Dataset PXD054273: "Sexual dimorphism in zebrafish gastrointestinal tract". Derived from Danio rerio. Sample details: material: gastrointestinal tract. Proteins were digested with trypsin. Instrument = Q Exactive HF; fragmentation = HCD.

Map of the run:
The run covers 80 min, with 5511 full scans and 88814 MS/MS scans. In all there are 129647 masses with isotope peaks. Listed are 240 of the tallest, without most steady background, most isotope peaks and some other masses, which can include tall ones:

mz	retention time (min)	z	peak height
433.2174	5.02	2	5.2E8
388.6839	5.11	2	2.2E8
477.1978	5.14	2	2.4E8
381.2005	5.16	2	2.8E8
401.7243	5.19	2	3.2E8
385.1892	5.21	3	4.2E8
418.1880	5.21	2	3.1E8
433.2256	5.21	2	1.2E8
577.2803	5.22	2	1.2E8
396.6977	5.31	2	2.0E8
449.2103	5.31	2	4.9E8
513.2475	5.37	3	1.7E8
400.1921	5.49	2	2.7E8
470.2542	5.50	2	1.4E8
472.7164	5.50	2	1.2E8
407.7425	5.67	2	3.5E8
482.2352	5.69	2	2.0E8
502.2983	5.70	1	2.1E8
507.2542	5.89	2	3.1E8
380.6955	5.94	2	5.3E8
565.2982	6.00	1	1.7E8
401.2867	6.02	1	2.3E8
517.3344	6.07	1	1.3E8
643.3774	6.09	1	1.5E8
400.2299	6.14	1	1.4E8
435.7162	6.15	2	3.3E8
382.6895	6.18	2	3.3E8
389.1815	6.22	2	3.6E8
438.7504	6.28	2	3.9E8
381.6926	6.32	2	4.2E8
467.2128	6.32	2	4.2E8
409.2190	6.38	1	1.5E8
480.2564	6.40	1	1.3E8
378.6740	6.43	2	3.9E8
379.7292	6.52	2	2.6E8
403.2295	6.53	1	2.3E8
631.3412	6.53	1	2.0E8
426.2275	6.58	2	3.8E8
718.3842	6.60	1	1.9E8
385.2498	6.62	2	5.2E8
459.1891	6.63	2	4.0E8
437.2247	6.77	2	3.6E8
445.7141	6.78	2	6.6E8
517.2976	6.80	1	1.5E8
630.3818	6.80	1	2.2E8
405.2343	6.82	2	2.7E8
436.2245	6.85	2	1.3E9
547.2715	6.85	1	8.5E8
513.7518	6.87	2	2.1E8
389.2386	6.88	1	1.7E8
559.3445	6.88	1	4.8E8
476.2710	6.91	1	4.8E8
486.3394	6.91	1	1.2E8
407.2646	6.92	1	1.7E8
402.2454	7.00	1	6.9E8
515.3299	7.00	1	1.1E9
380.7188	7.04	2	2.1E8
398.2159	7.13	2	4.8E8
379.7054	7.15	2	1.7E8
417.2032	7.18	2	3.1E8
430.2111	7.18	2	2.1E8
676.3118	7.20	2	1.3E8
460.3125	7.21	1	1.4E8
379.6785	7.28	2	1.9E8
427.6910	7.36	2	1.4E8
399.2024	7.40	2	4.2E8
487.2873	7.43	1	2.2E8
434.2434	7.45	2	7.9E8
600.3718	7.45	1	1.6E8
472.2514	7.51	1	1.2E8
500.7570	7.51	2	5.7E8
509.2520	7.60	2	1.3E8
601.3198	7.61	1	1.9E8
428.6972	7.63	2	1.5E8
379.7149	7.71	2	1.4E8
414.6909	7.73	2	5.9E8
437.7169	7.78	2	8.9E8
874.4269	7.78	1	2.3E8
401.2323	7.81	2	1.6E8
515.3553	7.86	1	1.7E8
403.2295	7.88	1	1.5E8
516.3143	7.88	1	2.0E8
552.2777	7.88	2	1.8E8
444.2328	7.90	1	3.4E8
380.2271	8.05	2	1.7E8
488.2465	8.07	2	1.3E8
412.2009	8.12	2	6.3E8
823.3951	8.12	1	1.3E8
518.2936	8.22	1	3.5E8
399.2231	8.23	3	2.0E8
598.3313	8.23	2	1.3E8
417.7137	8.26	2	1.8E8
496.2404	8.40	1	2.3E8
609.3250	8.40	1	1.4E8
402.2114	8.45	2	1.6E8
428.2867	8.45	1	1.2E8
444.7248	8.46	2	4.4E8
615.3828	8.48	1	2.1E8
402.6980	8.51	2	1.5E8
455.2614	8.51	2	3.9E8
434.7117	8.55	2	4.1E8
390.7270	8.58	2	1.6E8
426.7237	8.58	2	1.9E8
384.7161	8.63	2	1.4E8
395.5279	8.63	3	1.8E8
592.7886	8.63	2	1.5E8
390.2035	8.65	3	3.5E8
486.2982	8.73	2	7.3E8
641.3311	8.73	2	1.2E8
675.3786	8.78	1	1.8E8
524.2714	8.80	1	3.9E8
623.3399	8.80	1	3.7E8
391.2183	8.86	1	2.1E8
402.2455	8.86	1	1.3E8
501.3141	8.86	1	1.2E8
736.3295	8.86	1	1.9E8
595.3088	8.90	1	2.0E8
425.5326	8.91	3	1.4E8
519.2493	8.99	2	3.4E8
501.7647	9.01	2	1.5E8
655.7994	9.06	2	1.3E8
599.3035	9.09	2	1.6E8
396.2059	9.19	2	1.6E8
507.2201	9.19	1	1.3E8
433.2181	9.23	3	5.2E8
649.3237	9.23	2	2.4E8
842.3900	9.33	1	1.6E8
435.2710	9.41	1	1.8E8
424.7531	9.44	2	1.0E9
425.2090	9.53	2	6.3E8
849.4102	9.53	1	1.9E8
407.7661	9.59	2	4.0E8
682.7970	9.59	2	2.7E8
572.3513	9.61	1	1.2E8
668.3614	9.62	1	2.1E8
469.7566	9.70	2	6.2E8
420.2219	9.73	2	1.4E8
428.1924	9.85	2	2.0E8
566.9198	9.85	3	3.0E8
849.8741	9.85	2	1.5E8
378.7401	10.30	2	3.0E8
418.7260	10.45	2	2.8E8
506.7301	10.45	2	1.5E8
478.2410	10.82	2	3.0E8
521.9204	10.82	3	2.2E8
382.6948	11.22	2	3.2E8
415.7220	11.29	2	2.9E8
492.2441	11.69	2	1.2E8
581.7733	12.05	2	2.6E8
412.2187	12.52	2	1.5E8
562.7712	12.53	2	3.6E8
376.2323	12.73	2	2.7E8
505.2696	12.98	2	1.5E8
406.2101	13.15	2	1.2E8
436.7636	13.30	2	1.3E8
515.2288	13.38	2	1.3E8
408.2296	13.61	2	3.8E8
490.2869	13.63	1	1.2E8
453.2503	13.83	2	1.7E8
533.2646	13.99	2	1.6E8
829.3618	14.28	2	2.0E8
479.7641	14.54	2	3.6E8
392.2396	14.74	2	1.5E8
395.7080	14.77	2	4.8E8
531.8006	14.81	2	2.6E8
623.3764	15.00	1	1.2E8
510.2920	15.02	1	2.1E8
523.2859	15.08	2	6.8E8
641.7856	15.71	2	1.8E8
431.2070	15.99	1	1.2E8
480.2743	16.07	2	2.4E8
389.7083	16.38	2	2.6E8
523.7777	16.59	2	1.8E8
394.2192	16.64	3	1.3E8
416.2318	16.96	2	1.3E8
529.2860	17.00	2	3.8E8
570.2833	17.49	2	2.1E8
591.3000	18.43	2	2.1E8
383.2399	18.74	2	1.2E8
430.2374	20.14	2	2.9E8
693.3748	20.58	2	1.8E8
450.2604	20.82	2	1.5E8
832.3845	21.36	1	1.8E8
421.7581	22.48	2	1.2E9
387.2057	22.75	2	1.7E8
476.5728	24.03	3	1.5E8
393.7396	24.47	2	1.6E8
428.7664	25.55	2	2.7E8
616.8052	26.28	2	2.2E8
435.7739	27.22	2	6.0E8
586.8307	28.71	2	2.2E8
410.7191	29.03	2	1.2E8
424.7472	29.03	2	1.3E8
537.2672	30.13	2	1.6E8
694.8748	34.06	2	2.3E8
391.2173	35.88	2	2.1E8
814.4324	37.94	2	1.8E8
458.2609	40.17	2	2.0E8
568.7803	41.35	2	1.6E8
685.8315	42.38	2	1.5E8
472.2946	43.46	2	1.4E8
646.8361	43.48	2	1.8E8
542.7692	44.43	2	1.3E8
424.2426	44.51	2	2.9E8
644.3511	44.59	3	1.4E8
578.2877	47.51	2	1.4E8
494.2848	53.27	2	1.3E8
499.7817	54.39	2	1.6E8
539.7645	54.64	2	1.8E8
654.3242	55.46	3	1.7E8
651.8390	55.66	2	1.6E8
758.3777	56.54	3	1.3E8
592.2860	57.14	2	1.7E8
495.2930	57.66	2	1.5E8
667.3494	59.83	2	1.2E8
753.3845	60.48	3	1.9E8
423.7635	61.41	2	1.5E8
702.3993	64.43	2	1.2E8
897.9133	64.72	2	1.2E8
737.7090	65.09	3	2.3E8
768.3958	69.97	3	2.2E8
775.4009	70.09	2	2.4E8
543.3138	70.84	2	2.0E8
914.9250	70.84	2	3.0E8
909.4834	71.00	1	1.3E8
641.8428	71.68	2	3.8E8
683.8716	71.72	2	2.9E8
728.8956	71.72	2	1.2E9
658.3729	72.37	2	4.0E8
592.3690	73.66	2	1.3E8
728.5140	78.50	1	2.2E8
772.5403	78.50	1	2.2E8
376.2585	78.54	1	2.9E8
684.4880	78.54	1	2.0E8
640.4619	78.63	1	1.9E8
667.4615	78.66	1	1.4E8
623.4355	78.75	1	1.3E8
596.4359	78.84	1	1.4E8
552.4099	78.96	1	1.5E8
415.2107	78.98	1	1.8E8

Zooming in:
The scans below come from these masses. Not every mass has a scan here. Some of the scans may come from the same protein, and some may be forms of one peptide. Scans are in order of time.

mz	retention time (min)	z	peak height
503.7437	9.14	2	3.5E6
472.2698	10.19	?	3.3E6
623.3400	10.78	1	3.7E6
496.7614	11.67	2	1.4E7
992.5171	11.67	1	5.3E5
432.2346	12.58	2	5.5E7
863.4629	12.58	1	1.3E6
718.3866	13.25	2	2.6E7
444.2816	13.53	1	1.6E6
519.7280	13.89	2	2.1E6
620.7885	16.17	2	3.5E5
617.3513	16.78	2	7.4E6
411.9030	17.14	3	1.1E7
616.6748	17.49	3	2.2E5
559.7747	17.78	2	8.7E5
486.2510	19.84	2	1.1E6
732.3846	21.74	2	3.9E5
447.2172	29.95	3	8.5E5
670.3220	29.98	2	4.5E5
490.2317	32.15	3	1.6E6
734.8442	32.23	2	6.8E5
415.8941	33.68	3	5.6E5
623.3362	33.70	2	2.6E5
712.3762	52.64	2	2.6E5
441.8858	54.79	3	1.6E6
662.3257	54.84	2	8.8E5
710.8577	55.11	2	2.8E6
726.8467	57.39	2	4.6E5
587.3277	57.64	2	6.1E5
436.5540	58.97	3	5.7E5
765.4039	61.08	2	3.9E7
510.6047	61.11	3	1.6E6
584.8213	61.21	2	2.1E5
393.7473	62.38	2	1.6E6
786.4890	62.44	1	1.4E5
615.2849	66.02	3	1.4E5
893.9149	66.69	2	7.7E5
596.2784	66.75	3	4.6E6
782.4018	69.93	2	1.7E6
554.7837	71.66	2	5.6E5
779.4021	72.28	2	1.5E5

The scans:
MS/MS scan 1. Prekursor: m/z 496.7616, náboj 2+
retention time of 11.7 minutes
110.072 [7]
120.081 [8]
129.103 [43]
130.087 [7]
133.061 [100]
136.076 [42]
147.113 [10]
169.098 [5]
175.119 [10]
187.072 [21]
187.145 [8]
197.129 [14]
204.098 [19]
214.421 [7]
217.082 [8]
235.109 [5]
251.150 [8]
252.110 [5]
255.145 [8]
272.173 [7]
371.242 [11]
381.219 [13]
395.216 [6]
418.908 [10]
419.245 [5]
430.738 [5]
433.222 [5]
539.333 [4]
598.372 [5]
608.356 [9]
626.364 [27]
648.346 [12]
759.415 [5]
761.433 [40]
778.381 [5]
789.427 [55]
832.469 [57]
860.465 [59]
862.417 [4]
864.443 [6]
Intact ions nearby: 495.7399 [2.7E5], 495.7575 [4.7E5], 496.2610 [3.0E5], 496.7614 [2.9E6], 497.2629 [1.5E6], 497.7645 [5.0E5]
Top candidate: LTRPASYAN
Probability: 0.99
Other contenders: nothing close
Source protein: Glyceraldehyde-3-phosphate dehydrogenase 2 (gapdh-2, Q5MJ86)
Fragment matches:
y1+ 133.061
immonium Y 136.076
int. PA 169.098
y2-NH3+ 187.072
a2+ 187.145
b2-H2O+ 197.129
y2+ 204.098
int. YA 235.109
b3+ 371.242
b7++ 395.216
b8++ 430.738
b5+ 539.333
a6+ 598.372
b6-H2O+ 608.356
b6+ 626.364
a7+ 761.433
y7+ 778.381
b7+ 789.427
a8+ 832.469
b8+ 860.465
y8-NH3+ 862.417

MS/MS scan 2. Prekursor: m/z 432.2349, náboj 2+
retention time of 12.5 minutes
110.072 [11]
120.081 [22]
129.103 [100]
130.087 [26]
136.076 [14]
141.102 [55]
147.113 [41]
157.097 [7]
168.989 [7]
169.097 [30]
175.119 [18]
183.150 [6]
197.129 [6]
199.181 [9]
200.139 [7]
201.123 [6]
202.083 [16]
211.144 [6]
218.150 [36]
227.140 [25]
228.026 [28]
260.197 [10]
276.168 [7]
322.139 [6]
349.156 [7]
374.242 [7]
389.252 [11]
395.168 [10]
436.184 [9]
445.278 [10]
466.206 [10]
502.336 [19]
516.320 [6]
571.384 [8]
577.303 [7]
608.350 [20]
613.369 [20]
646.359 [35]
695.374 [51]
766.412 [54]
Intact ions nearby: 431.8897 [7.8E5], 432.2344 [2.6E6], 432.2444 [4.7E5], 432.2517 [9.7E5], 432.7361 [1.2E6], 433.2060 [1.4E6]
Top candidate: PASYANIK
Probability: 0.99
Other contenders: nothing close
Source protein: Glyceraldehyde-3-phosphate dehydrogenase 2 (gapdh-2, Q5MJ86)
Fragment matches:
y1-H2O+ 129.103
y1-NH3+ 130.087
immonium Y 136.076
a2+ 141.102
y1+ 147.113
b2+ 169.097
y2+ 260.197
int. ASY 322.139
y3+ 374.242
int. SYAN 436.184
y4+ 445.278
y6+ 695.374
y7+ 766.412

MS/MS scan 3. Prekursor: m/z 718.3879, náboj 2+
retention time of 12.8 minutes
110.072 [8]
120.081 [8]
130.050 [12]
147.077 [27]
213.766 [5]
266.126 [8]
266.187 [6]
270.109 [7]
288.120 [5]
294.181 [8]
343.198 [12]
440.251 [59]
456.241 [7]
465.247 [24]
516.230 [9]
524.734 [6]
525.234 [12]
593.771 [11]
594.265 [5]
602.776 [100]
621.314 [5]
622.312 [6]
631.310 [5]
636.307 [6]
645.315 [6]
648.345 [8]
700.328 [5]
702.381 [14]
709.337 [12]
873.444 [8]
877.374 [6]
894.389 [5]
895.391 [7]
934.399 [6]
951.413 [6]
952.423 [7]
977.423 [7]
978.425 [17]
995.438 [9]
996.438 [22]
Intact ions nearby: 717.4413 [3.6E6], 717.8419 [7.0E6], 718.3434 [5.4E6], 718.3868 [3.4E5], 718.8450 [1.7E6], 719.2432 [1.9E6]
Top candidate: GAHQNIIPASTGAAK
Probability: 0.60
Other contenders: nothing close
Source protein: Glyceraldehyde-3-phosphate dehydrogenase 2 (gapdh-2, Q5MJ86), if the peptide is right
Fragment matches:
immonium H 110.072
b3+ 266.126
b6+ 621.314
y8+ 702.381

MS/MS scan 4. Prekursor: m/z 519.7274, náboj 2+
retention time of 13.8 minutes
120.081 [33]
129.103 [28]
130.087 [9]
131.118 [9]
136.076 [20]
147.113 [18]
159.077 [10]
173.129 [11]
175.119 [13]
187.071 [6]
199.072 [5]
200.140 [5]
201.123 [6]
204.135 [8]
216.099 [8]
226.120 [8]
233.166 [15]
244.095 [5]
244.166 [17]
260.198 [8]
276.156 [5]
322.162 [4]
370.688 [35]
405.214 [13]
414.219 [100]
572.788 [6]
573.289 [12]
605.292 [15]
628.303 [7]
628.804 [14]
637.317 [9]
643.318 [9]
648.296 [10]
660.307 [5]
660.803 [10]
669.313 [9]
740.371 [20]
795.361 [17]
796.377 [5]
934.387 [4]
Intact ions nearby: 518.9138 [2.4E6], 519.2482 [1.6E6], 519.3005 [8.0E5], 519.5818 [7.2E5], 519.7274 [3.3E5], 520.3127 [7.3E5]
Top candidate: NEFESAADR
Probability: 0.65
Other contenders: nothing close
Source protein: Acyl-CoA-binding domain-containing protein 6 (acbd6, Q4V8X4), if the peptide is right
Fragment matches:
immonium F 120.081
y1+ 175.119
a2+ 216.099
b2+ 244.095
y6+ 648.296
y7+ 795.361

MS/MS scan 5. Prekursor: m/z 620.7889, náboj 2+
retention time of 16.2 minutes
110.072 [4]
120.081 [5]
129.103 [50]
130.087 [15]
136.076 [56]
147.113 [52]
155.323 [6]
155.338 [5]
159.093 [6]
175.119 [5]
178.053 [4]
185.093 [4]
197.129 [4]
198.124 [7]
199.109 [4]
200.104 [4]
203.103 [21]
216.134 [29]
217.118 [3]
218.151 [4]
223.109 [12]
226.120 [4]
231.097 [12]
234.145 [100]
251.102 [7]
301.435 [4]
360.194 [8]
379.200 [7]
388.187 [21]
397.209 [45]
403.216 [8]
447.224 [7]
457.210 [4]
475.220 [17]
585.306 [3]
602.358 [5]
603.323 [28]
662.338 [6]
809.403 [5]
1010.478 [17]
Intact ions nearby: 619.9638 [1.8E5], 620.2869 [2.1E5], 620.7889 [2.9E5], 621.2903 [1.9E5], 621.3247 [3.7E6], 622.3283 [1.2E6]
Top candidate: TESNFDETVAK
Probability: 0.99
Other contenders: nothing close
Source protein: Thioredoxin domain-containing protein 5 (txndc5, F1R184)
Fragment matches:
immonium F 120.081
y1-H2O+ 129.103
y1-NH3+ 130.087
y1+ 147.113
a2+ 203.103
y2+ 218.151
b2+ 231.097
y6+ 662.338
y7+ 809.403
y9+ 1010.478

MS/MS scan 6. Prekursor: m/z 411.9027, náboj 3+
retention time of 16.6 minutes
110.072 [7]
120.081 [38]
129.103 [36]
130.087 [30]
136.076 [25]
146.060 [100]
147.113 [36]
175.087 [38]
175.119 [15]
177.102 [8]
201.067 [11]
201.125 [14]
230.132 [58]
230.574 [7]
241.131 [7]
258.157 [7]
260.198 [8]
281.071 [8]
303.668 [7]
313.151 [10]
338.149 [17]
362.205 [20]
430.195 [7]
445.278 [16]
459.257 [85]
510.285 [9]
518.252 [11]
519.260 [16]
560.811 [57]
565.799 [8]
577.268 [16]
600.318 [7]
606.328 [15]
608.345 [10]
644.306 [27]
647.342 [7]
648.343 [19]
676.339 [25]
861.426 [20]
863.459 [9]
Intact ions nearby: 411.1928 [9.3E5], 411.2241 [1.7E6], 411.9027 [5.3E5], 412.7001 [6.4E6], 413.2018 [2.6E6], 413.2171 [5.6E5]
Against scan 2, this peptide measures about 370.23 Da heavier. Recurring here: that scan's y1+, y2+ and y4+.
Top candidate: LTRPASYANIK
Probability: 0.99
Other contenders: nothing close
Source protein: Glyceraldehyde-3-phosphate dehydrogenase 2 (gapdh-2, Q5MJ86)
Fragment matches:
y1-H2O+ 129.103
y1-NH3+ 130.087
immonium Y 136.076
y1+ 147.113
y2+ 260.198
y4+ 445.278
y9++ 510.285
y10++ 560.811
y5+ 608.345
y8+ 863.459

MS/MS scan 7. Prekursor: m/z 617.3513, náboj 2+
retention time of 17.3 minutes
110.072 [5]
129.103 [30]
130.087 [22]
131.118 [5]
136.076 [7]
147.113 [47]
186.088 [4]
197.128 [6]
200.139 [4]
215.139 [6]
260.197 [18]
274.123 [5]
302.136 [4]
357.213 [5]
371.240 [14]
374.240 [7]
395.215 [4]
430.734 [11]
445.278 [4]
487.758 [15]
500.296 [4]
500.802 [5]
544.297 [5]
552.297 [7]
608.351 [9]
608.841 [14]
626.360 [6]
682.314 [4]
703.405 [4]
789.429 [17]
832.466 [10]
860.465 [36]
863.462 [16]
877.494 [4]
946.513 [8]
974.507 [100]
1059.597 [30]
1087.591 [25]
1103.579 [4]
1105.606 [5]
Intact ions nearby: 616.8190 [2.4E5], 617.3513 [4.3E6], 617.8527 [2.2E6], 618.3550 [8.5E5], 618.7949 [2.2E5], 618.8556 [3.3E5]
The same neutral mass as scan 6, in a different charge state. Recurring here: that scan's y1+, y2+, y4+ and y8+.
Top candidate: LTRPASYANIK
Probability: 0.99
Other contenders: nothing close
Source protein: Glyceraldehyde-3-phosphate dehydrogenase 2 (gapdh-2, Q5MJ86)
Fragment matches:
y1-H2O+ 129.103
y1-NH3+ 130.087
immonium Y 136.076
y1+ 147.113
int. AN 186.088
b2-H2O+ 197.128
b2+ 215.139
y2+ 260.197
y3-NH3+ 357.213
b3+ 371.240
y3+ 374.240
b7++ 395.215
b8++ 430.734
y4+ 445.278
b9++ 487.758
b10++ 544.297
y10-NH3++ 552.297
precursor-NH3++ 608.841
b6+ 626.360
b7+ 789.429
a8+ 832.466
b8+ 860.465
y8+ 863.462
a9+ 946.513
b9+ 974.507
a10+ 1059.597
b10+ 1087.591
y10-NH3+ 1103.579

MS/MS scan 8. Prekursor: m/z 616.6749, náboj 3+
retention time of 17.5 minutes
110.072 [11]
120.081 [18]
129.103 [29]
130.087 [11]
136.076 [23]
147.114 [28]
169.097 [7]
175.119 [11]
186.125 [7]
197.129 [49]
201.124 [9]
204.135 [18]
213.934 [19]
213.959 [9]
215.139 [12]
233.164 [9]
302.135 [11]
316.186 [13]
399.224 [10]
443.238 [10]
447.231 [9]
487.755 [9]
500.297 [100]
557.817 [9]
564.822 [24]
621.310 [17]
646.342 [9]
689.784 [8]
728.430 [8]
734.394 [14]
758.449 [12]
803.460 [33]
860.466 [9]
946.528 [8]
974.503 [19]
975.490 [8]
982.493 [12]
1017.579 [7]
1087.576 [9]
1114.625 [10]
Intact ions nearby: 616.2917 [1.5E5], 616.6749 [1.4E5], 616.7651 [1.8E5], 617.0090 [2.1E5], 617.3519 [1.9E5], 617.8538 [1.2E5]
Top candidate: GAHQNIIPASTGAAK[+57.0215]AVGK
Probability: 0.35
Other contenders: nothing close
Source protein: Glyceraldehyde-3-phosphate dehydrogenase 2 (gapdh-2, Q5MJ86), if the peptide is right
Fragment matches:
immonium H 110.072
y1-H2O+ 129.103
y1-NH3+ 130.087
y1+ 147.114
y2-H2O+ 186.125
y2+ 204.135
b9-NH3++ 443.238
y12++ 557.817
b6+ 621.310
b7+ 734.394
y8+ 758.449
y17++ 860.466
y10+ 946.528
y11+ 1017.579
y12+ 1114.625

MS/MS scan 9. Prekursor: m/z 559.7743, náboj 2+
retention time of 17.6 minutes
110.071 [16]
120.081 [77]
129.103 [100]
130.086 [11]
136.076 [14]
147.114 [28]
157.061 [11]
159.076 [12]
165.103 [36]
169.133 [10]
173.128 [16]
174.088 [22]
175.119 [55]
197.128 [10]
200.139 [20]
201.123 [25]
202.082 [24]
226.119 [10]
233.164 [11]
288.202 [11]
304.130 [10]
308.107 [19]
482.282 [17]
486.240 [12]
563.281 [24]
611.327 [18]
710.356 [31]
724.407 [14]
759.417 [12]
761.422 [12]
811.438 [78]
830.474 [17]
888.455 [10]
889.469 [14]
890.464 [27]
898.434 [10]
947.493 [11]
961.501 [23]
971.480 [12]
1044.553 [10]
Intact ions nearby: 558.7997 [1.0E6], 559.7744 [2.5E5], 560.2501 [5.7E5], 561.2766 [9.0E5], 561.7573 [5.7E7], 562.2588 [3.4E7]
Top candidate: FC[+57.0215]SIEHGIR
Probability: 0.99
Other contenders: nothing close
Source protein: Thioredoxin domain-containing protein 5 (txndc5, F1R184)
Fragment matches:
immonium H 110.071
immonium F 120.081
y1+ 175.119
y2+ 288.202
b2+ 308.107
y4+ 482.282
y8++ 486.240
y5+ 611.327
y6+ 724.407
y7+ 811.438
y8+ 971.480

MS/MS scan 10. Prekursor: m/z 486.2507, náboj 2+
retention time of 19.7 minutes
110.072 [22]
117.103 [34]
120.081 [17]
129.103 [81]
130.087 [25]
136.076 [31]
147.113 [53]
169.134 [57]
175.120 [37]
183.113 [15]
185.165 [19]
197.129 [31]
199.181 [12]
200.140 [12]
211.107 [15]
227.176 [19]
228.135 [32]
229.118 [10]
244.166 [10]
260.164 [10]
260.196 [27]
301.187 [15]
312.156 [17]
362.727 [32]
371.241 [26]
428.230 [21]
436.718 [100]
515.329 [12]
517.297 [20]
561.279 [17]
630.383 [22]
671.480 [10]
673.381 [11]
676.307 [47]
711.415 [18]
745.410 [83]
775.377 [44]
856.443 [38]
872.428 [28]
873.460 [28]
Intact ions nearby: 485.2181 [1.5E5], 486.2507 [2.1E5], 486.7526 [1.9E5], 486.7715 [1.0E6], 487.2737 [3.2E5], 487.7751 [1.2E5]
Top candidate: VPVDWNNK
Probability: 0.99
Other contenders: nothing close
Source protein: Plastin-3 (pls3, Q6DG81)
Fragment matches:
y1-H2O+ 129.103
y1-NH3+ 130.087
y1+ 147.113
a2+ 169.134
b2+ 197.129
int. PVD 312.156
y7++ 436.718
y4+ 561.279
y5+ 676.307
y6+ 775.377
y7+ 872.428

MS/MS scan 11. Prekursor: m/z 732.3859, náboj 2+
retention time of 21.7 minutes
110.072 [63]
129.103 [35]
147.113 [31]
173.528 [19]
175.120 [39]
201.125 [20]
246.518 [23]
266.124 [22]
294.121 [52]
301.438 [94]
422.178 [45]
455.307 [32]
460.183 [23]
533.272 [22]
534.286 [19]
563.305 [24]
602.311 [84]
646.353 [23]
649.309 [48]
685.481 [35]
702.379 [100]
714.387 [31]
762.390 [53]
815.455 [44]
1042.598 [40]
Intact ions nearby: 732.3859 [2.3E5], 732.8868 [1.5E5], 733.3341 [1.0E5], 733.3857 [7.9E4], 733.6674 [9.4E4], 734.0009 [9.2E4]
Top candidate: [+27.9949]-GAHQNIIPASTGAAK
Probability: 0.35
Other contenders: nothing close
Source protein: Glyceraldehyde-3-phosphate dehydrogenase 2 (gapdh-2, Q5MJ86), if the peptide is right
Fragment matches:
immonium H 110.072
y1-H2O+ 129.103
y1+ 147.113
y2-NH3+ 201.125
a3+ 266.124
b3+ 294.121
b4+ 422.178
y6+ 534.286
b6+ 649.309
y8+ 702.379
b7+ 762.390
y9+ 815.455
y11+ 1042.598

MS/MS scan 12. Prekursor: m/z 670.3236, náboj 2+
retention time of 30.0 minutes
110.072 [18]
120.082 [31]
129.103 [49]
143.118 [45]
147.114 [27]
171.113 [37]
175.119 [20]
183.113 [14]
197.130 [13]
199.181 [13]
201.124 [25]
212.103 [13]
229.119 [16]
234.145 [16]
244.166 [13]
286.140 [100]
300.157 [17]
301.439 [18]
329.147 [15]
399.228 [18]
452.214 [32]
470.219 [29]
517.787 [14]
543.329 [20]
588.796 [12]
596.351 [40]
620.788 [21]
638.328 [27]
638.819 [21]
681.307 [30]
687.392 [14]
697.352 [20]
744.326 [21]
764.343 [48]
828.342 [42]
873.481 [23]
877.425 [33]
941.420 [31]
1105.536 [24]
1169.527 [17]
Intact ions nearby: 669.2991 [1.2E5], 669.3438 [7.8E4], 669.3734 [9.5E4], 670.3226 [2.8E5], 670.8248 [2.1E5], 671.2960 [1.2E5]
Top candidate: VADLLM[+15.9949]YM[+15.9949]HSK
Probability: 0.99
Other contenders: nothing close
Source protein: Glyceraldehyde-3-phosphate dehydrogenase 2 (gapdh-2, Q5MJ86)
Fragment matches:
immonium H 110.072
y1-H2O+ 129.103
a2+ 143.118
y1+ 147.114
b2+ 171.113
y2+ 234.145
b3+ 286.140
int. ADL 300.157
b4+ 399.228
y10++ 620.788
precursor-CH4SO++ 638.328
y5+ 681.307
y6-CH4SO+ 764.343
y6+ 828.342
y7-CH4SO+ 877.425
y7+ 941.420
y9-CH4SO+ 1105.536
y9+ 1169.527

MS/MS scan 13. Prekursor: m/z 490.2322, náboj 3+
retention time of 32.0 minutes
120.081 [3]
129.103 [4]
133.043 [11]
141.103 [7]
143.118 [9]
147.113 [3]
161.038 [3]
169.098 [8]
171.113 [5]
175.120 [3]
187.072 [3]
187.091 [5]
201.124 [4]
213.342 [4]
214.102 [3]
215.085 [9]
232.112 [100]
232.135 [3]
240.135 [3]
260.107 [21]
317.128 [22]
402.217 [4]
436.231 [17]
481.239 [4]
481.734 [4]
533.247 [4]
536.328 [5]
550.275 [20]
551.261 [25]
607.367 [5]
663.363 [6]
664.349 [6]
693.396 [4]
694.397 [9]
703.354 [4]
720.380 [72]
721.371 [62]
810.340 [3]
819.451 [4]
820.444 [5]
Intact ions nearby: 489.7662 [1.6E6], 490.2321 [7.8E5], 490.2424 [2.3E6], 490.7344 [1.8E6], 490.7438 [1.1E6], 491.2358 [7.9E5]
Top candidate: VADLLM[+15.9949]YM[+15.9949]HSKE
Probability: 0.60
Other contenders: nothing close
Source protein: Glyceraldehyde-3-phosphate dehydrogenase 2 (gapdh-2, Q5MJ86), if the peptide is right
Fragment matches:
a2+ 143.118
b2+ 171.113
y6+ 810.340

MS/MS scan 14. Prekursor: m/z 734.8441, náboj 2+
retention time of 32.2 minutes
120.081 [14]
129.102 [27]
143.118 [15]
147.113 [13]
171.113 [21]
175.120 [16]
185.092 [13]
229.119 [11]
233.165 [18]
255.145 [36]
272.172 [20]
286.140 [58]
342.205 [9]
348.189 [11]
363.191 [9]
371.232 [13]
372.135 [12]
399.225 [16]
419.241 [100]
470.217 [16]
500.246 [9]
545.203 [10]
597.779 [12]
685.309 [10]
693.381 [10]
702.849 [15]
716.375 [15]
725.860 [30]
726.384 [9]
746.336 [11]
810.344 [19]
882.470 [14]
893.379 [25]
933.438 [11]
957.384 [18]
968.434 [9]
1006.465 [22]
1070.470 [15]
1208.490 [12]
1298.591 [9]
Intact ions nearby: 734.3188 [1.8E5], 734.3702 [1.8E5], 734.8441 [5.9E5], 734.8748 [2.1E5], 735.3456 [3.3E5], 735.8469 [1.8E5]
Against scan 12, this peptide measures about 129.04 Da heavier. The peaks in common include scan 12's b2+, b3+ and b4+. Moved by the same mass: scan 12's y2+ to 363.191 (y3+ here), y5+ to 810.344 (y6+ here), y6+ to 957.384 (y7+ here), y7+ to 1070.470 (y8+ here), y9+ to 1298.591 (y10+ here).
Top candidate: VADLLM[+15.9949]YM[+15.9949]HSKE
Probability: 0.99
Other contenders: nothing close
Source protein: Glyceraldehyde-3-phosphate dehydrogenase 2 (gapdh-2, Q5MJ86)
Fragment matches:
a2+ 143.118
b2+ 171.113
b3+ 286.140
int. DLL 342.205
y3+ 363.191
a4+ 371.232
int. M[+15.9949]HS 372.135
b4+ 399.225
y4+ 500.246
y11++ 685.309
precursor-CH4SO++ 702.849
y6+ 810.344
y7-CH4SO+ 893.379
y7+ 957.384
y8-CH4SO+ 1006.465
y8+ 1070.470
y10+ 1298.591

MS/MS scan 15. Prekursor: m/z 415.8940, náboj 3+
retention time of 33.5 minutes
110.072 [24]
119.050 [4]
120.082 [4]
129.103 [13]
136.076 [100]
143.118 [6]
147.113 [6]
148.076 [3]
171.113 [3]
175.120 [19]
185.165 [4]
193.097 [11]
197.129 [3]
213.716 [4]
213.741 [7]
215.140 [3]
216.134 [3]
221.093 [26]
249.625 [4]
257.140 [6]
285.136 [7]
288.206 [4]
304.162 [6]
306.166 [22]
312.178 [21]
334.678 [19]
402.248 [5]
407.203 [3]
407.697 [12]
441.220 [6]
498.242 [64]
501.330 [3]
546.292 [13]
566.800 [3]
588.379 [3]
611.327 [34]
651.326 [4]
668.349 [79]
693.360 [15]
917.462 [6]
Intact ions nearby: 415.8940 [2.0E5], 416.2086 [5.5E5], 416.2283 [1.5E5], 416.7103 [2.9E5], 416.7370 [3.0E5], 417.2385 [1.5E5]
Top candidate: ISKEELEELR
Probability: 0.90
Other contenders: nothing close
Source protein: Plastin-3 (pls3, Q6DG81)
Fragment matches:
y1+ 175.120
y2+ 288.206
y4+ 546.292
y9++ 566.800
y7+ 917.462

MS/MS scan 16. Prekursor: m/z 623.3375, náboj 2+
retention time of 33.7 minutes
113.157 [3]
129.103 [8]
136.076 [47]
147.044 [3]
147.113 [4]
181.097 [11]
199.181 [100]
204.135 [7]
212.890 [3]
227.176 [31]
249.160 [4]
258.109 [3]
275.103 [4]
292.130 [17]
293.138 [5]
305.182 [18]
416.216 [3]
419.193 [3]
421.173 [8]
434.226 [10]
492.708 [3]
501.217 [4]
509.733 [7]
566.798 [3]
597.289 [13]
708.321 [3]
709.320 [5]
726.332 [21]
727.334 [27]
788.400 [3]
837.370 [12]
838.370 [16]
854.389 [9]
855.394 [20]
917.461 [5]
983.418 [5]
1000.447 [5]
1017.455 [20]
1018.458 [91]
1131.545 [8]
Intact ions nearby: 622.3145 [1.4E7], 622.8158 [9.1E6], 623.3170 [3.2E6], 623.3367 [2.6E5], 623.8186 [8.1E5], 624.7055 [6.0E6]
Top candidate: ISKEELEELR
Probability: 0.90
Other contenders: nothing close
Source protein: Plastin-3 (pls3, Q6DG81)
Fragment matches:
y9++ 566.798
y6+ 788.400
y7+ 917.461
Probably mixed in: LIYQEYETGK [z=2] - y1+ 147.113, y2+ 204.135, b2+ 227.176, y3+ 305.182, y4+ 434.226, y5+ 597.289, y6+ 726.332, y7+ 854.389, y8+ 1017.455

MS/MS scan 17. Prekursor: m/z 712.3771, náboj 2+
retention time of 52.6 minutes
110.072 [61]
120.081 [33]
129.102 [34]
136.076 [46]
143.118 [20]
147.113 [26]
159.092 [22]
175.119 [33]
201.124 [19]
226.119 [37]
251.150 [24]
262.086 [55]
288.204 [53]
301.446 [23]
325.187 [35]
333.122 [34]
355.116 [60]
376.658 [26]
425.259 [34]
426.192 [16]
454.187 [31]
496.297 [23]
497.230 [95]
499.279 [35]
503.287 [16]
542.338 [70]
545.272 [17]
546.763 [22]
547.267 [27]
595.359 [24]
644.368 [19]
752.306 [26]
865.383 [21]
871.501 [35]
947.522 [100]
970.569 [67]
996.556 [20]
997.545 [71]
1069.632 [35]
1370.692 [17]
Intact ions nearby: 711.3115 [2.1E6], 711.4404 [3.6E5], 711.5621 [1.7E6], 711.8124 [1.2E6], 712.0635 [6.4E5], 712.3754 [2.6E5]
Top candidate: GC[+57.0215]HVVNIGALDLR
Probability: 0.99
Other contenders: nothing close
Source protein: Plastin-3 (pls3, Q6DG81)
Fragment matches:
immonium H 110.072
y1+ 175.119
y2+ 288.204
b3+ 355.116
a4+ 426.192
b4+ 454.187
y6+ 644.368
y8+ 871.501
y9+ 970.569
y10+ 1069.632

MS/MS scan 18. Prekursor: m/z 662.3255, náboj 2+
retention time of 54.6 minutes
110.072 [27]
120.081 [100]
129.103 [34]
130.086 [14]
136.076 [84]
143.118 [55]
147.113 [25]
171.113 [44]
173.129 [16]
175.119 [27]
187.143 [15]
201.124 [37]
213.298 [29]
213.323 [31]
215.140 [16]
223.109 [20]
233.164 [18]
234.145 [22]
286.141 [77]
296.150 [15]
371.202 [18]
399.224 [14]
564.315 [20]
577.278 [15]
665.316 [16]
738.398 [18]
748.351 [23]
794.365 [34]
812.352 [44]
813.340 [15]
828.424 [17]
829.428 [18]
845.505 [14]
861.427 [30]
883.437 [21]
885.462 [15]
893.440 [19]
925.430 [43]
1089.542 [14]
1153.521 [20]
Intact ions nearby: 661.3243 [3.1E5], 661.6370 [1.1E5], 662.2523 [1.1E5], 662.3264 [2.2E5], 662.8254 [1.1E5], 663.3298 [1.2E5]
Relative to scan 12, the neutral mass is about 16.00 Da lighter. The peaks in common include that scan's b2+, b3+, b4+, y1+ and y2+. Shifted by that mass: that scan's y5+ to 665.316, y6+ to 812.352, y7+ to 925.430, y9+ to 1153.521.
Top candidate: VADLLM[+15.9949]YMHSK
Probability: 0.85
Other contenders: VADLLMYM[+15.9949]HSK - 0.10
Localization is not certain.
Source protein: Glyceraldehyde-3-phosphate dehydrogenase 2 (gapdh-2, Q5MJ86)
Fragment matches (top candidate):
immonium H 110.072
y1-H2O+ 129.103
y1-NH3+ 130.086
immonium Y 136.076
a2+ 143.118
y1+ 147.113
b2+ 171.113
y2+ 234.145
b3+ 286.141
y3+ 371.202
b4+ 399.224
y9++ 577.278
y5+ 665.316
y6-CH4SO+ 748.351
y6+ 812.352
y7-CH4SO+ 861.427
y7+ 925.430
y9-CH4SO+ 1089.542
y9+ 1153.521

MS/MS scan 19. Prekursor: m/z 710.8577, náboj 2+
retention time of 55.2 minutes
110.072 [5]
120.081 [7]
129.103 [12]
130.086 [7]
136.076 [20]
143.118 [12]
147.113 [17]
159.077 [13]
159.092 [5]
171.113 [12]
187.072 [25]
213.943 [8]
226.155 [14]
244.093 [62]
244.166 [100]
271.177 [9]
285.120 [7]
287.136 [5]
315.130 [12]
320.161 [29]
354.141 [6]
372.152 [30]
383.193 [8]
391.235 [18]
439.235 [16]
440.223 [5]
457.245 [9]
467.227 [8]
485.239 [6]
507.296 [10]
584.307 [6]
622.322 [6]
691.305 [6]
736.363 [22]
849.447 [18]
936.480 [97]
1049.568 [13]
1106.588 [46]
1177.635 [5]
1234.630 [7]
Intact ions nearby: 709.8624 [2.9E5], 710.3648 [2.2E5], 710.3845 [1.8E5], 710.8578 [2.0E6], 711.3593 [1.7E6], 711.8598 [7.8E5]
Top candidate: DAGAGISLNDNFVK
Probability: 0.99
Other contenders: nothing close
Source protein: Glyceraldehyde-3-phosphate dehydrogenase 2 (gapdh-2, Q5MJ86)
Fragment matches:
immonium F 120.081
y1-H2O+ 129.103
y1-NH3+ 130.086
int. GI-CO 143.118
y1+ 147.113
a2+ 159.077
int. GI 171.113
b2+ 187.072
b3+ 244.093
a4+ 287.136
b4+ 315.130
b5-H2O+ 354.141
b5+ 372.152
a6+ 457.245
b6-H2O+ 467.227
b6+ 485.239
y4+ 507.296
y5+ 622.322
y6+ 736.363
y7+ 849.447
y8+ 936.480
y9+ 1049.568
y10+ 1106.588
y11+ 1177.635
y12+ 1234.630

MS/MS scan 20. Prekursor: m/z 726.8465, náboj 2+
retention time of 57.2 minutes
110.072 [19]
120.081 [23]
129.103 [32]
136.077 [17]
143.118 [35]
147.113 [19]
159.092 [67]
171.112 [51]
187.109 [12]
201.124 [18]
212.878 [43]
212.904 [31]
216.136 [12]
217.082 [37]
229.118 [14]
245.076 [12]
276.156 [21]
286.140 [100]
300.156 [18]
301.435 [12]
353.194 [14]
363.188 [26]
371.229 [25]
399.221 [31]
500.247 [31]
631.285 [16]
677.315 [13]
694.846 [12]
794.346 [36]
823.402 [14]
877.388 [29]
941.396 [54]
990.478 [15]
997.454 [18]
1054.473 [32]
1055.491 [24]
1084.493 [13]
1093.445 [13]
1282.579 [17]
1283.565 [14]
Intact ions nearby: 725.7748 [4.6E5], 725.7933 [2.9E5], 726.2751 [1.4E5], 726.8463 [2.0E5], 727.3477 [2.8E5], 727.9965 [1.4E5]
Against scan 14, this peptide measures about 16.00 Da lighter. Shared peaks include that scan's b2+, b3+, b4+, y3+ and y4+. Moved by the same mass, divided by the ion's charge: that scan's y6+ to 794.346, y7+ to 941.396, y8+ to 1054.473, y10+ to 1282.579, y11++ to 677.315.
Top candidate: VADLLM[+15.9949]YMHSKE
Probability: 0.99
Other contenders: nothing close
Source protein: Glyceraldehyde-3-phosphate dehydrogenase 2 (gapdh-2, Q5MJ86)
Fragment matches:
immonium H 110.072
immonium Y 136.077
a2+ 143.118
b2+ 171.112
int. DL-CO 201.124
int. SK 216.136
int. DL 229.118
y2+ 276.156
b3+ 286.140
int. ADL 300.156
int. HSK 353.194
y3+ 363.188
a4+ 371.229
b4+ 399.221
y4+ 500.247
y5+ 631.285
y11++ 677.315
precursor-CH4SO++ 694.846
y6+ 794.346
y7-CH4SO+ 877.388
y7+ 941.396
y8-CH4SO+ 990.478
y8+ 1054.473
y10+ 1282.579

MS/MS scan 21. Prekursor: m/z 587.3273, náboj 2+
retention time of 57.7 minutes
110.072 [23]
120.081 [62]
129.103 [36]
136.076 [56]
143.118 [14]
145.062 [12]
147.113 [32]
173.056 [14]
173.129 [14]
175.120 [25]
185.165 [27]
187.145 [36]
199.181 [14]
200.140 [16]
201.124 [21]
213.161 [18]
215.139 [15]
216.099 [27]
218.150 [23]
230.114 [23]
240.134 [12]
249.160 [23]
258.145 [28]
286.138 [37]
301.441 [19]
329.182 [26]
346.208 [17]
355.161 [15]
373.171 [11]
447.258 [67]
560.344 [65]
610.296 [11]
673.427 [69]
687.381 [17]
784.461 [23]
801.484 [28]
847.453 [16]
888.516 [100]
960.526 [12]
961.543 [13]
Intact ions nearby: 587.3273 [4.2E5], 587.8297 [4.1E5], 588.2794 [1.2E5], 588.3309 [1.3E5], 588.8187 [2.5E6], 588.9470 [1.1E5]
Top candidate: DGLSQLITQAK
Probability: 0.99
Other contenders: nothing close
Source protein: E3 ubiquitin-protein ligase listerin isoform X1 (ltn1, A0AC58GM57)
Fragment matches:
y1-H2O+ 129.103
a2+ 145.062
y1+ 147.113
b2+ 173.056
int. IT-CO 187.145
y2-H2O+ 200.140
y2-NH3+ 201.124
int. IT 215.139
int. SQ 216.099
y2+ 218.150
int. TQ 230.114
a3+ 258.145
b3+ 286.138
y3-NH3+ 329.182
y3+ 346.208
b4-H2O+ 355.161
b4+ 373.171
y4+ 447.258
y5+ 560.344
y6+ 673.427
y7-NH3+ 784.461
y7+ 801.484
y8+ 888.516

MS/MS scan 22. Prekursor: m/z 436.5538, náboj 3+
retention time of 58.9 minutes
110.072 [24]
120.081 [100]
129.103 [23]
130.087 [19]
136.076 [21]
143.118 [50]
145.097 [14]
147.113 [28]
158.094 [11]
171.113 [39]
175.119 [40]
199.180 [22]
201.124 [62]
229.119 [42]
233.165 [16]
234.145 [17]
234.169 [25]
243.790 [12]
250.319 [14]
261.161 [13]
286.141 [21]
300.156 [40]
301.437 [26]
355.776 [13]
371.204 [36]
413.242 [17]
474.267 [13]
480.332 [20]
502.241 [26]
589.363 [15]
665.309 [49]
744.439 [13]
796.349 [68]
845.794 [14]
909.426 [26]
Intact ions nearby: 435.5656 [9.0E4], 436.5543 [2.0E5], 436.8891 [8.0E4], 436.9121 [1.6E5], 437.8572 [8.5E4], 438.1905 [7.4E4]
Against scan 18, the neutral mass is about 16.00 Da lighter. Recurring here: scan 18's b2+, b3+, y1+, y2+, y3+ and y5+. Shifted by that mass: scan 18's y6+ to 796.349, y7+ to 909.426.
Top candidate: VADLLMYMHSK
Probability: 0.99
Other contenders: nothing close
Source protein: Glyceraldehyde-3-phosphate dehydrogenase 2 (gapdh-2, Q5MJ86)
Fragment matches:
immonium H 110.072
y1-H2O+ 129.103
y1-NH3+ 130.087
immonium Y 136.076
a2+ 143.118
y1+ 147.113
b2+ 171.113
int. DL-CO 201.124
int. DL 229.119
y2+ 234.145
b3+ 286.141
int. ADL 300.156
y3+ 371.204
int. ADLL 413.242
y4+ 502.241
y5+ 665.309
y6+ 796.349
y7+ 909.426

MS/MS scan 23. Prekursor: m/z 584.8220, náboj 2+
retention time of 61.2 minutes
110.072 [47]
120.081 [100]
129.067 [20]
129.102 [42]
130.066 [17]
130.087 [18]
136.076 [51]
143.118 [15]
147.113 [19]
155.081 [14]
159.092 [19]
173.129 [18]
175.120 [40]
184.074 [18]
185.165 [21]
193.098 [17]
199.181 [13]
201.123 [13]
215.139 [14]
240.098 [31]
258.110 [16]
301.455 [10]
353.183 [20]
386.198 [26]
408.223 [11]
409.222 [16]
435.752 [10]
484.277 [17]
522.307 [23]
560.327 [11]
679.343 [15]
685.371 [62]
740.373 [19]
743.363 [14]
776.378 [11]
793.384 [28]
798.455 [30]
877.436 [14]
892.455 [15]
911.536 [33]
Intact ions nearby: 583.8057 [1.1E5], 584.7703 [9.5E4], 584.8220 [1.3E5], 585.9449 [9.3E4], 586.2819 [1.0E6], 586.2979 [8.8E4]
Top candidate: EQLLYLYAR
Probability: 0.99
Other contenders: nothing close
Source protein: Acyl-CoA-binding domain-containing protein 6 (acbd6, Q4V8X4)
Fragment matches:
immonium Y 136.076
y1+ 175.120
b2-H2O+ 240.098
b2+ 258.110
b3-H2O+ 353.183
y3+ 409.222
b4+ 484.277
y4+ 522.307
y5+ 685.371
y6+ 798.455
y7+ 911.536

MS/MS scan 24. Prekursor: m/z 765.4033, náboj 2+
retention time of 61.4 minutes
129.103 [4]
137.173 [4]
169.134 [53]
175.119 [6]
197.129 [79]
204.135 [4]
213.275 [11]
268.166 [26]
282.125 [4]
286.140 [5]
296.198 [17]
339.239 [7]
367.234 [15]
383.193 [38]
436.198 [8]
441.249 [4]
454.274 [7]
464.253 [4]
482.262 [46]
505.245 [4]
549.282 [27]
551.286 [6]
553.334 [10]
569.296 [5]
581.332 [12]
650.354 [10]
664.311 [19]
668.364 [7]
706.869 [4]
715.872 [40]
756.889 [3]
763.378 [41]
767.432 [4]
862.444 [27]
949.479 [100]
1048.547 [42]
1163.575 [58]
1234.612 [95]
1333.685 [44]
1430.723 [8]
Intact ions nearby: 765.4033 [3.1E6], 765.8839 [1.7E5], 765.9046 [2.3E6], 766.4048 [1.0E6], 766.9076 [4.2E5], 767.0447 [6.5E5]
Top candidate: VPVADVSVVDLTC[+57.0215]R
Probability: 0.99
Other contenders: nothing close
Source protein: Glyceraldehyde-3-phosphate dehydrogenase 2 (gapdh-2, Q5MJ86)
Fragment matches:
a2+ 169.134
y1+ 175.119
b2+ 197.129
int. PVA 268.166
int. VAD 286.140
b3+ 296.198
a4+ 339.239
b4+ 367.234
int. PVAD 383.193
y3+ 436.198
b5-H2O+ 464.253
b5+ 482.262
y4+ 549.282
a6+ 553.334
int. PVADVS 569.296
b6+ 581.332
b7-H2O+ 650.354
y5+ 664.311
b7+ 668.364
y13-H2O++ 706.869
y13++ 715.872
precursor-NH3++ 756.889
y6+ 763.378
b8+ 767.432
y7+ 862.444
y8+ 949.479
y9+ 1048.547
y10+ 1163.575
y11+ 1234.612
y12+ 1333.685
y13+ 1430.723

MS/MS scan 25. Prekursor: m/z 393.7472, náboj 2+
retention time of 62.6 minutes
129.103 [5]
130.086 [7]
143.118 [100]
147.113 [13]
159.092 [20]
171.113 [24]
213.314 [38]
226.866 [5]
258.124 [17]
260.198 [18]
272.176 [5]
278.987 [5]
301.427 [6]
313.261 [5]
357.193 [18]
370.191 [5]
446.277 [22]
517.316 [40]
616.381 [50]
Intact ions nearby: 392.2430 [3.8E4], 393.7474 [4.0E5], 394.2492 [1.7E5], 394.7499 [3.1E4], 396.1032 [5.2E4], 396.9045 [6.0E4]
Top candidate: GLVAWLK
Probability: 0.90
Other contenders: nothing close
Source protein: 1-acyl-sn-glycerol-3-phosphate acyltransferase gamma isoform X1 (agpat3, A0AC58IBI8)
Fragment matches:
y1-H2O+ 129.103
y1-NH3+ 130.086
a2+ 143.118
y1+ 147.113
immonium W 159.092
b2+ 171.113
int. AW 258.124
y2+ 260.198
int. VAW 357.193
y3+ 446.277
y4+ 517.316
y5+ 616.381

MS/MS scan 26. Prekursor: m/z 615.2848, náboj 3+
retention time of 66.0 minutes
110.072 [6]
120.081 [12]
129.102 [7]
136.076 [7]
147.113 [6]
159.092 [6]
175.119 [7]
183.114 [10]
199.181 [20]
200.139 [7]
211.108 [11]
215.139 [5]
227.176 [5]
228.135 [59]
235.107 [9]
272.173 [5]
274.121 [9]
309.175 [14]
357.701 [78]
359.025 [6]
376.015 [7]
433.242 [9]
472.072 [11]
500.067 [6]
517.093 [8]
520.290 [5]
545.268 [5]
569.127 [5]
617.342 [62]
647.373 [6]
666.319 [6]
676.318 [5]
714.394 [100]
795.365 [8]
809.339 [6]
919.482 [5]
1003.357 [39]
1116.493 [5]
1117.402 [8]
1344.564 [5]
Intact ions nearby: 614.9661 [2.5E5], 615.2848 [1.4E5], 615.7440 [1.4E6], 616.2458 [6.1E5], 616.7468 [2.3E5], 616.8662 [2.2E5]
Top candidate: LISWYDNEFGYSH[+57.0215]R
Probability: 0.35
Other contenders: nothing close
Source protein: Glyceraldehyde-3-phosphate dehydrogenase 2 (gapdh-2, Q5MJ86), if the peptide is right
Fragment matches:
immonium H 110.072
immonium F 120.081
immonium Y 136.076
immonium W 159.092
y1+ 175.119
a2+ 199.181
b2+ 227.176
y5+ 676.318
y12++ 809.339
y10+ 1344.564

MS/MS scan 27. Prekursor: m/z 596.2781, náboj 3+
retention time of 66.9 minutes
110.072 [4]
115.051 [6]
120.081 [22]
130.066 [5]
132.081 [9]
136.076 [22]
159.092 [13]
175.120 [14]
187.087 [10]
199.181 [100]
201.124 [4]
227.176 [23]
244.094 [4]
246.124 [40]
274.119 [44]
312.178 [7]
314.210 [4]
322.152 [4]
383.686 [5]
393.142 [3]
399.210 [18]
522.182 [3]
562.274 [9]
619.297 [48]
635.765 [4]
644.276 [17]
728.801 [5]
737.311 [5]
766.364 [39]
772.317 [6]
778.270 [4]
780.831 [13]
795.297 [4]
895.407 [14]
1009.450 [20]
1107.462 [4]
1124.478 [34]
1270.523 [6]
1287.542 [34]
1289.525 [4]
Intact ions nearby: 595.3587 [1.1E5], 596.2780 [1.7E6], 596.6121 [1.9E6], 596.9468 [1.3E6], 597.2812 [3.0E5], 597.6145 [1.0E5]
Top candidate: LISWYDNEFGYSHR
Probability: 0.99
Other contenders: nothing close
Source protein: Glyceraldehyde-3-phosphate dehydrogenase 2 (gapdh-2, Q5MJ86)
Fragment matches:
immonium H 110.072
immonium F 120.081
immonium Y 136.076
immonium W 159.092
y1+ 175.120
a2+ 199.181
int. IS 201.124
b2+ 227.176
int. NE 244.094
int. SW-CO 246.124
int. SW 274.119
y2+ 312.178
b3+ 314.210
y6++ 383.686
int. YDN 393.142
y3+ 399.210
int. YDNE 522.182
y4+ 562.274
y5+ 619.297
y10-NH3++ 635.765
y10++ 644.276
y11-NH3++ 728.801
y11++ 737.311
y6+ 766.364
y12-NH3++ 772.317
y12++ 780.831
y7+ 895.407
y8+ 1009.450
y9+ 1124.478
y10-NH3+ 1270.523
y10+ 1287.542

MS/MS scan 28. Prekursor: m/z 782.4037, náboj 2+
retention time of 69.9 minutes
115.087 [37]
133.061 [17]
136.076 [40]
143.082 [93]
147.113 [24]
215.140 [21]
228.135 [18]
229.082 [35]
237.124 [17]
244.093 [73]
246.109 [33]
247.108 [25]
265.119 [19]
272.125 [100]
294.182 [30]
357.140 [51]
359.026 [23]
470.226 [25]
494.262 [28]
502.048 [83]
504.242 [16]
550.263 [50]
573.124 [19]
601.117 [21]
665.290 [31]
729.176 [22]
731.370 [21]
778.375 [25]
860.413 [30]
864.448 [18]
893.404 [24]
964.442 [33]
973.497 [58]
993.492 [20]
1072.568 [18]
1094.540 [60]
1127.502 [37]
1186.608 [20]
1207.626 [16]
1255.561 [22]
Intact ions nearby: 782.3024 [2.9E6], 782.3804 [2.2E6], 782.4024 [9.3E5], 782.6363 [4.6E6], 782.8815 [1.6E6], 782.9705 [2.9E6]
Top candidate: YTLNVLENLGDGQK
Probability: 0.99
Other contenders: nothing close
Source protein: Plastin-3 (pls3, Q6DG81)
Fragment matches:
immonium Y 136.076
y1+ 147.113
a2+ 237.124
b2-H2O+ 247.108
b2+ 265.119
y5+ 504.242
y7+ 731.370
y8+ 860.413
y9+ 973.497
y10+ 1072.568
y11+ 1186.608

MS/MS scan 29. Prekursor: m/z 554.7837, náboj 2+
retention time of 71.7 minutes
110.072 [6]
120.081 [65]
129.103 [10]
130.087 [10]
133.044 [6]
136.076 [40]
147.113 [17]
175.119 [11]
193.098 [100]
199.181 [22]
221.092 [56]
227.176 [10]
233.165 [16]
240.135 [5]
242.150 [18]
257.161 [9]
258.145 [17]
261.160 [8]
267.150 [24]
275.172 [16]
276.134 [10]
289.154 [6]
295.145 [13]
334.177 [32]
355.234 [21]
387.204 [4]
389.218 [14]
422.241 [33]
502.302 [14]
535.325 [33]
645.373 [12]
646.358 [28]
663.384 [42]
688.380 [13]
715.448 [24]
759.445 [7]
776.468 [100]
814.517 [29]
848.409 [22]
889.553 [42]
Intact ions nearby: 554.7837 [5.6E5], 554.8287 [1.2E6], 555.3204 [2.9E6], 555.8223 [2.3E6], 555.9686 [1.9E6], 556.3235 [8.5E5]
Top candidate: FLC[+57.0215]WLVDR
Probability: 0.99
Other contenders: nothing close
Source protein: E3 ubiquitin-protein ligase listerin isoform X1 (ltn1, A0AC58GM57)
Fragment matches:
immonium F 120.081
immonium C(cam) 133.044
y1+ 175.119
a2+ 233.165
b2+ 261.160
y3+ 389.218
y4+ 502.302
y5+ 688.380
y6+ 848.409

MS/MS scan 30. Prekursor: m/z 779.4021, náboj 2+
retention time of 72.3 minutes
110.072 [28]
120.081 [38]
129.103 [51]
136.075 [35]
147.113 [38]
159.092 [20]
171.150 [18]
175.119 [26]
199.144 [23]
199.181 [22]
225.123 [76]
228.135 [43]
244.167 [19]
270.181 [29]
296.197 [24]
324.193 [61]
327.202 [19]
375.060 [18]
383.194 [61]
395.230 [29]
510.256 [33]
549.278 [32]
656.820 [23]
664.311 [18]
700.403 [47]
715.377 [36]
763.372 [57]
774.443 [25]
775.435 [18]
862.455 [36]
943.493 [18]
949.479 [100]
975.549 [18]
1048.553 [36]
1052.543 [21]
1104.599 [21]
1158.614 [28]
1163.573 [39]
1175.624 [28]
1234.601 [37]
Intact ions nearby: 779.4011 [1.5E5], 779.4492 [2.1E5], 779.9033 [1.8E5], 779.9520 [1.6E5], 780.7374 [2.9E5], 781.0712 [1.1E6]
Compared with scan 24, this peptide measures about 28.00 Da heavier. Shared peaks include scan 24's y4+, y5+, y6+, y7+, y8+, y9+, y10+ and y11+. Shifted by that mass: that scan's b2+ to 225.123, b3+ to 324.193, b4+ to 395.230, b5+ to 510.256.
Top candidate: [+27.9949]-VPVADVSVVDLTC[+57.0215]R
Probability: 0.85
Other contenders: nothing close
Source protein: Glyceraldehyde-3-phosphate dehydrogenase 2 (gapdh-2, Q5MJ86)
Fragment matches:
int. VV-CO 171.150
y1+ 175.119
int. VV 199.144
b2+ 225.123
a3+ 296.197
b3+ 324.193
int. PVAD 383.194
b4+ 395.230
b5+ 510.256
y4+ 549.278
y5+ 664.311
y6+ 763.372
y7+ 862.455
y8+ 949.479
y9+ 1048.553
b11-H2O+ 1104.599
y10+ 1163.573
y11+ 1234.601

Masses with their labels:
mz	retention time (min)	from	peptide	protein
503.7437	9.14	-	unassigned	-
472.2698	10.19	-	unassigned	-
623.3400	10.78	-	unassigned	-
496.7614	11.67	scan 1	LTRPASYAN	gapdh-2
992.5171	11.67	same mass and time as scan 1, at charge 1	LTRPASYAN	gapdh-2
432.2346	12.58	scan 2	PASYANIK	gapdh-2
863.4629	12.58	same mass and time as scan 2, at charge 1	PASYANIK	gapdh-2
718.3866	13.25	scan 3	GAHQNIIPASTGAAK (uncertain)	gapdh-2, if the peptide is right
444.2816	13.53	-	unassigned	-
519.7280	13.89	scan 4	NEFESAADR (uncertain)	acbd6, if the peptide is right
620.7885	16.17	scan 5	TESNFDETVAK	txndc5
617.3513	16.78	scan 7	LTRPASYANIK	gapdh-2
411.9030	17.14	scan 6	LTRPASYANIK	gapdh-2
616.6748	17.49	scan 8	GAHQNIIPASTGAAK[+57.0215]AVGK (only a guess)	gapdh-2, if the peptide is right
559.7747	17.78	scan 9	FC[+57.0215]SIEHGIR	txndc5
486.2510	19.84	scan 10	VPVDWNNK	pls3
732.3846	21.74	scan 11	[+27.9949]-GAHQNIIPASTGAAK (only a guess)	gapdh-2, if the peptide is right
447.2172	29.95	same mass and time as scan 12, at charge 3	VADLLM[+15.9949]YM[+15.9949]HSK	gapdh-2
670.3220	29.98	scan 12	VADLLM[+15.9949]YM[+15.9949]HSK	gapdh-2
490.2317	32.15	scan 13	VADLLM[+15.9949]YM[+15.9949]HSKE (uncertain)	gapdh-2, if the peptide is right
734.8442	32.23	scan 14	VADLLM[+15.9949]YM[+15.9949]HSKE	gapdh-2
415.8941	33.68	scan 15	ISKEELEELR	pls3
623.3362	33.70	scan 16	ISKEELEELR	pls3
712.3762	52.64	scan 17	GC[+57.0215]HVVNIGALDLR	pls3
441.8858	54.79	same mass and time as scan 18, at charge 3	VADLLM[+15.9949]YMHSK (site uncertain)	gapdh-2
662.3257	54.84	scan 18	VADLLM[+15.9949]YMHSK (site uncertain)	gapdh-2
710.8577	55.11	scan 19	DAGAGISLNDNFVK	gapdh-2
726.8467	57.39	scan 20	VADLLM[+15.9949]YMHSKE	gapdh-2
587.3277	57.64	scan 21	DGLSQLITQAK	ltn1
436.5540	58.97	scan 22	VADLLMYMHSK	gapdh-2
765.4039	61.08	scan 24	VPVADVSVVDLTC[+57.0215]R	gapdh-2
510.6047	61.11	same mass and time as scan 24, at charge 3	VPVADVSVVDLTC[+57.0215]R	gapdh-2
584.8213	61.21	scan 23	EQLLYLYAR	acbd6
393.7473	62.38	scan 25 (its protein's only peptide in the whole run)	GLVAWLK	agpat3 (rests on one peptide)
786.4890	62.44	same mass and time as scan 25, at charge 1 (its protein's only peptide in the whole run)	GLVAWLK	agpat3 (rests on one peptide)
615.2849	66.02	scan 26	LISWYDNEFGYSH[+57.0215]R (only a guess)	gapdh-2, if the peptide is right
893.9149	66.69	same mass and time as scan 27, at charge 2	LISWYDNEFGYSHR	gapdh-2
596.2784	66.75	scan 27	LISWYDNEFGYSHR	gapdh-2
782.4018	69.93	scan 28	YTLNVLENLGDGQK	pls3
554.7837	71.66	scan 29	FLC[+57.0215]WLVDR	ltn1
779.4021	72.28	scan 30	[+27.9949]-VPVADVSVVDLTC[+57.0215]R	gapdh-2

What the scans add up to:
- Scans 1, 2, 6, 7, 12, 14, 18, 19, 20, 22, 24, 27 and 30: 8 peptides of Glyceraldehyde-3-phosphate dehydrogenase 2 (gapdh-2, Q5MJ86). These scans cover residues 235-259 and 296-335 of its 335 residues. Scans 3, 8, 11, 13 and 26 may belong here too.
- Scans 5 and 9: 2 peptides of Thioredoxin domain-containing protein 5 (txndc5, F1R184). These scans cover residues 95-103 and 299-309 of its 403 residues.
- Scans 10, 15, 16, 17 and 28: 4 peptides of Plastin-3 (pls3, Q6DG81). These scans cover residues 5-14, 204-216, 434-441 and 502-515 of its 627 residues.
- Scans 21 and 29: 2 peptides of E3 ubiquitin-protein ligase listerin isoform X1 (ltn1, A0AC58GM57). These scans cover residues 275-285 and 1240-1247 of its 1776 residues.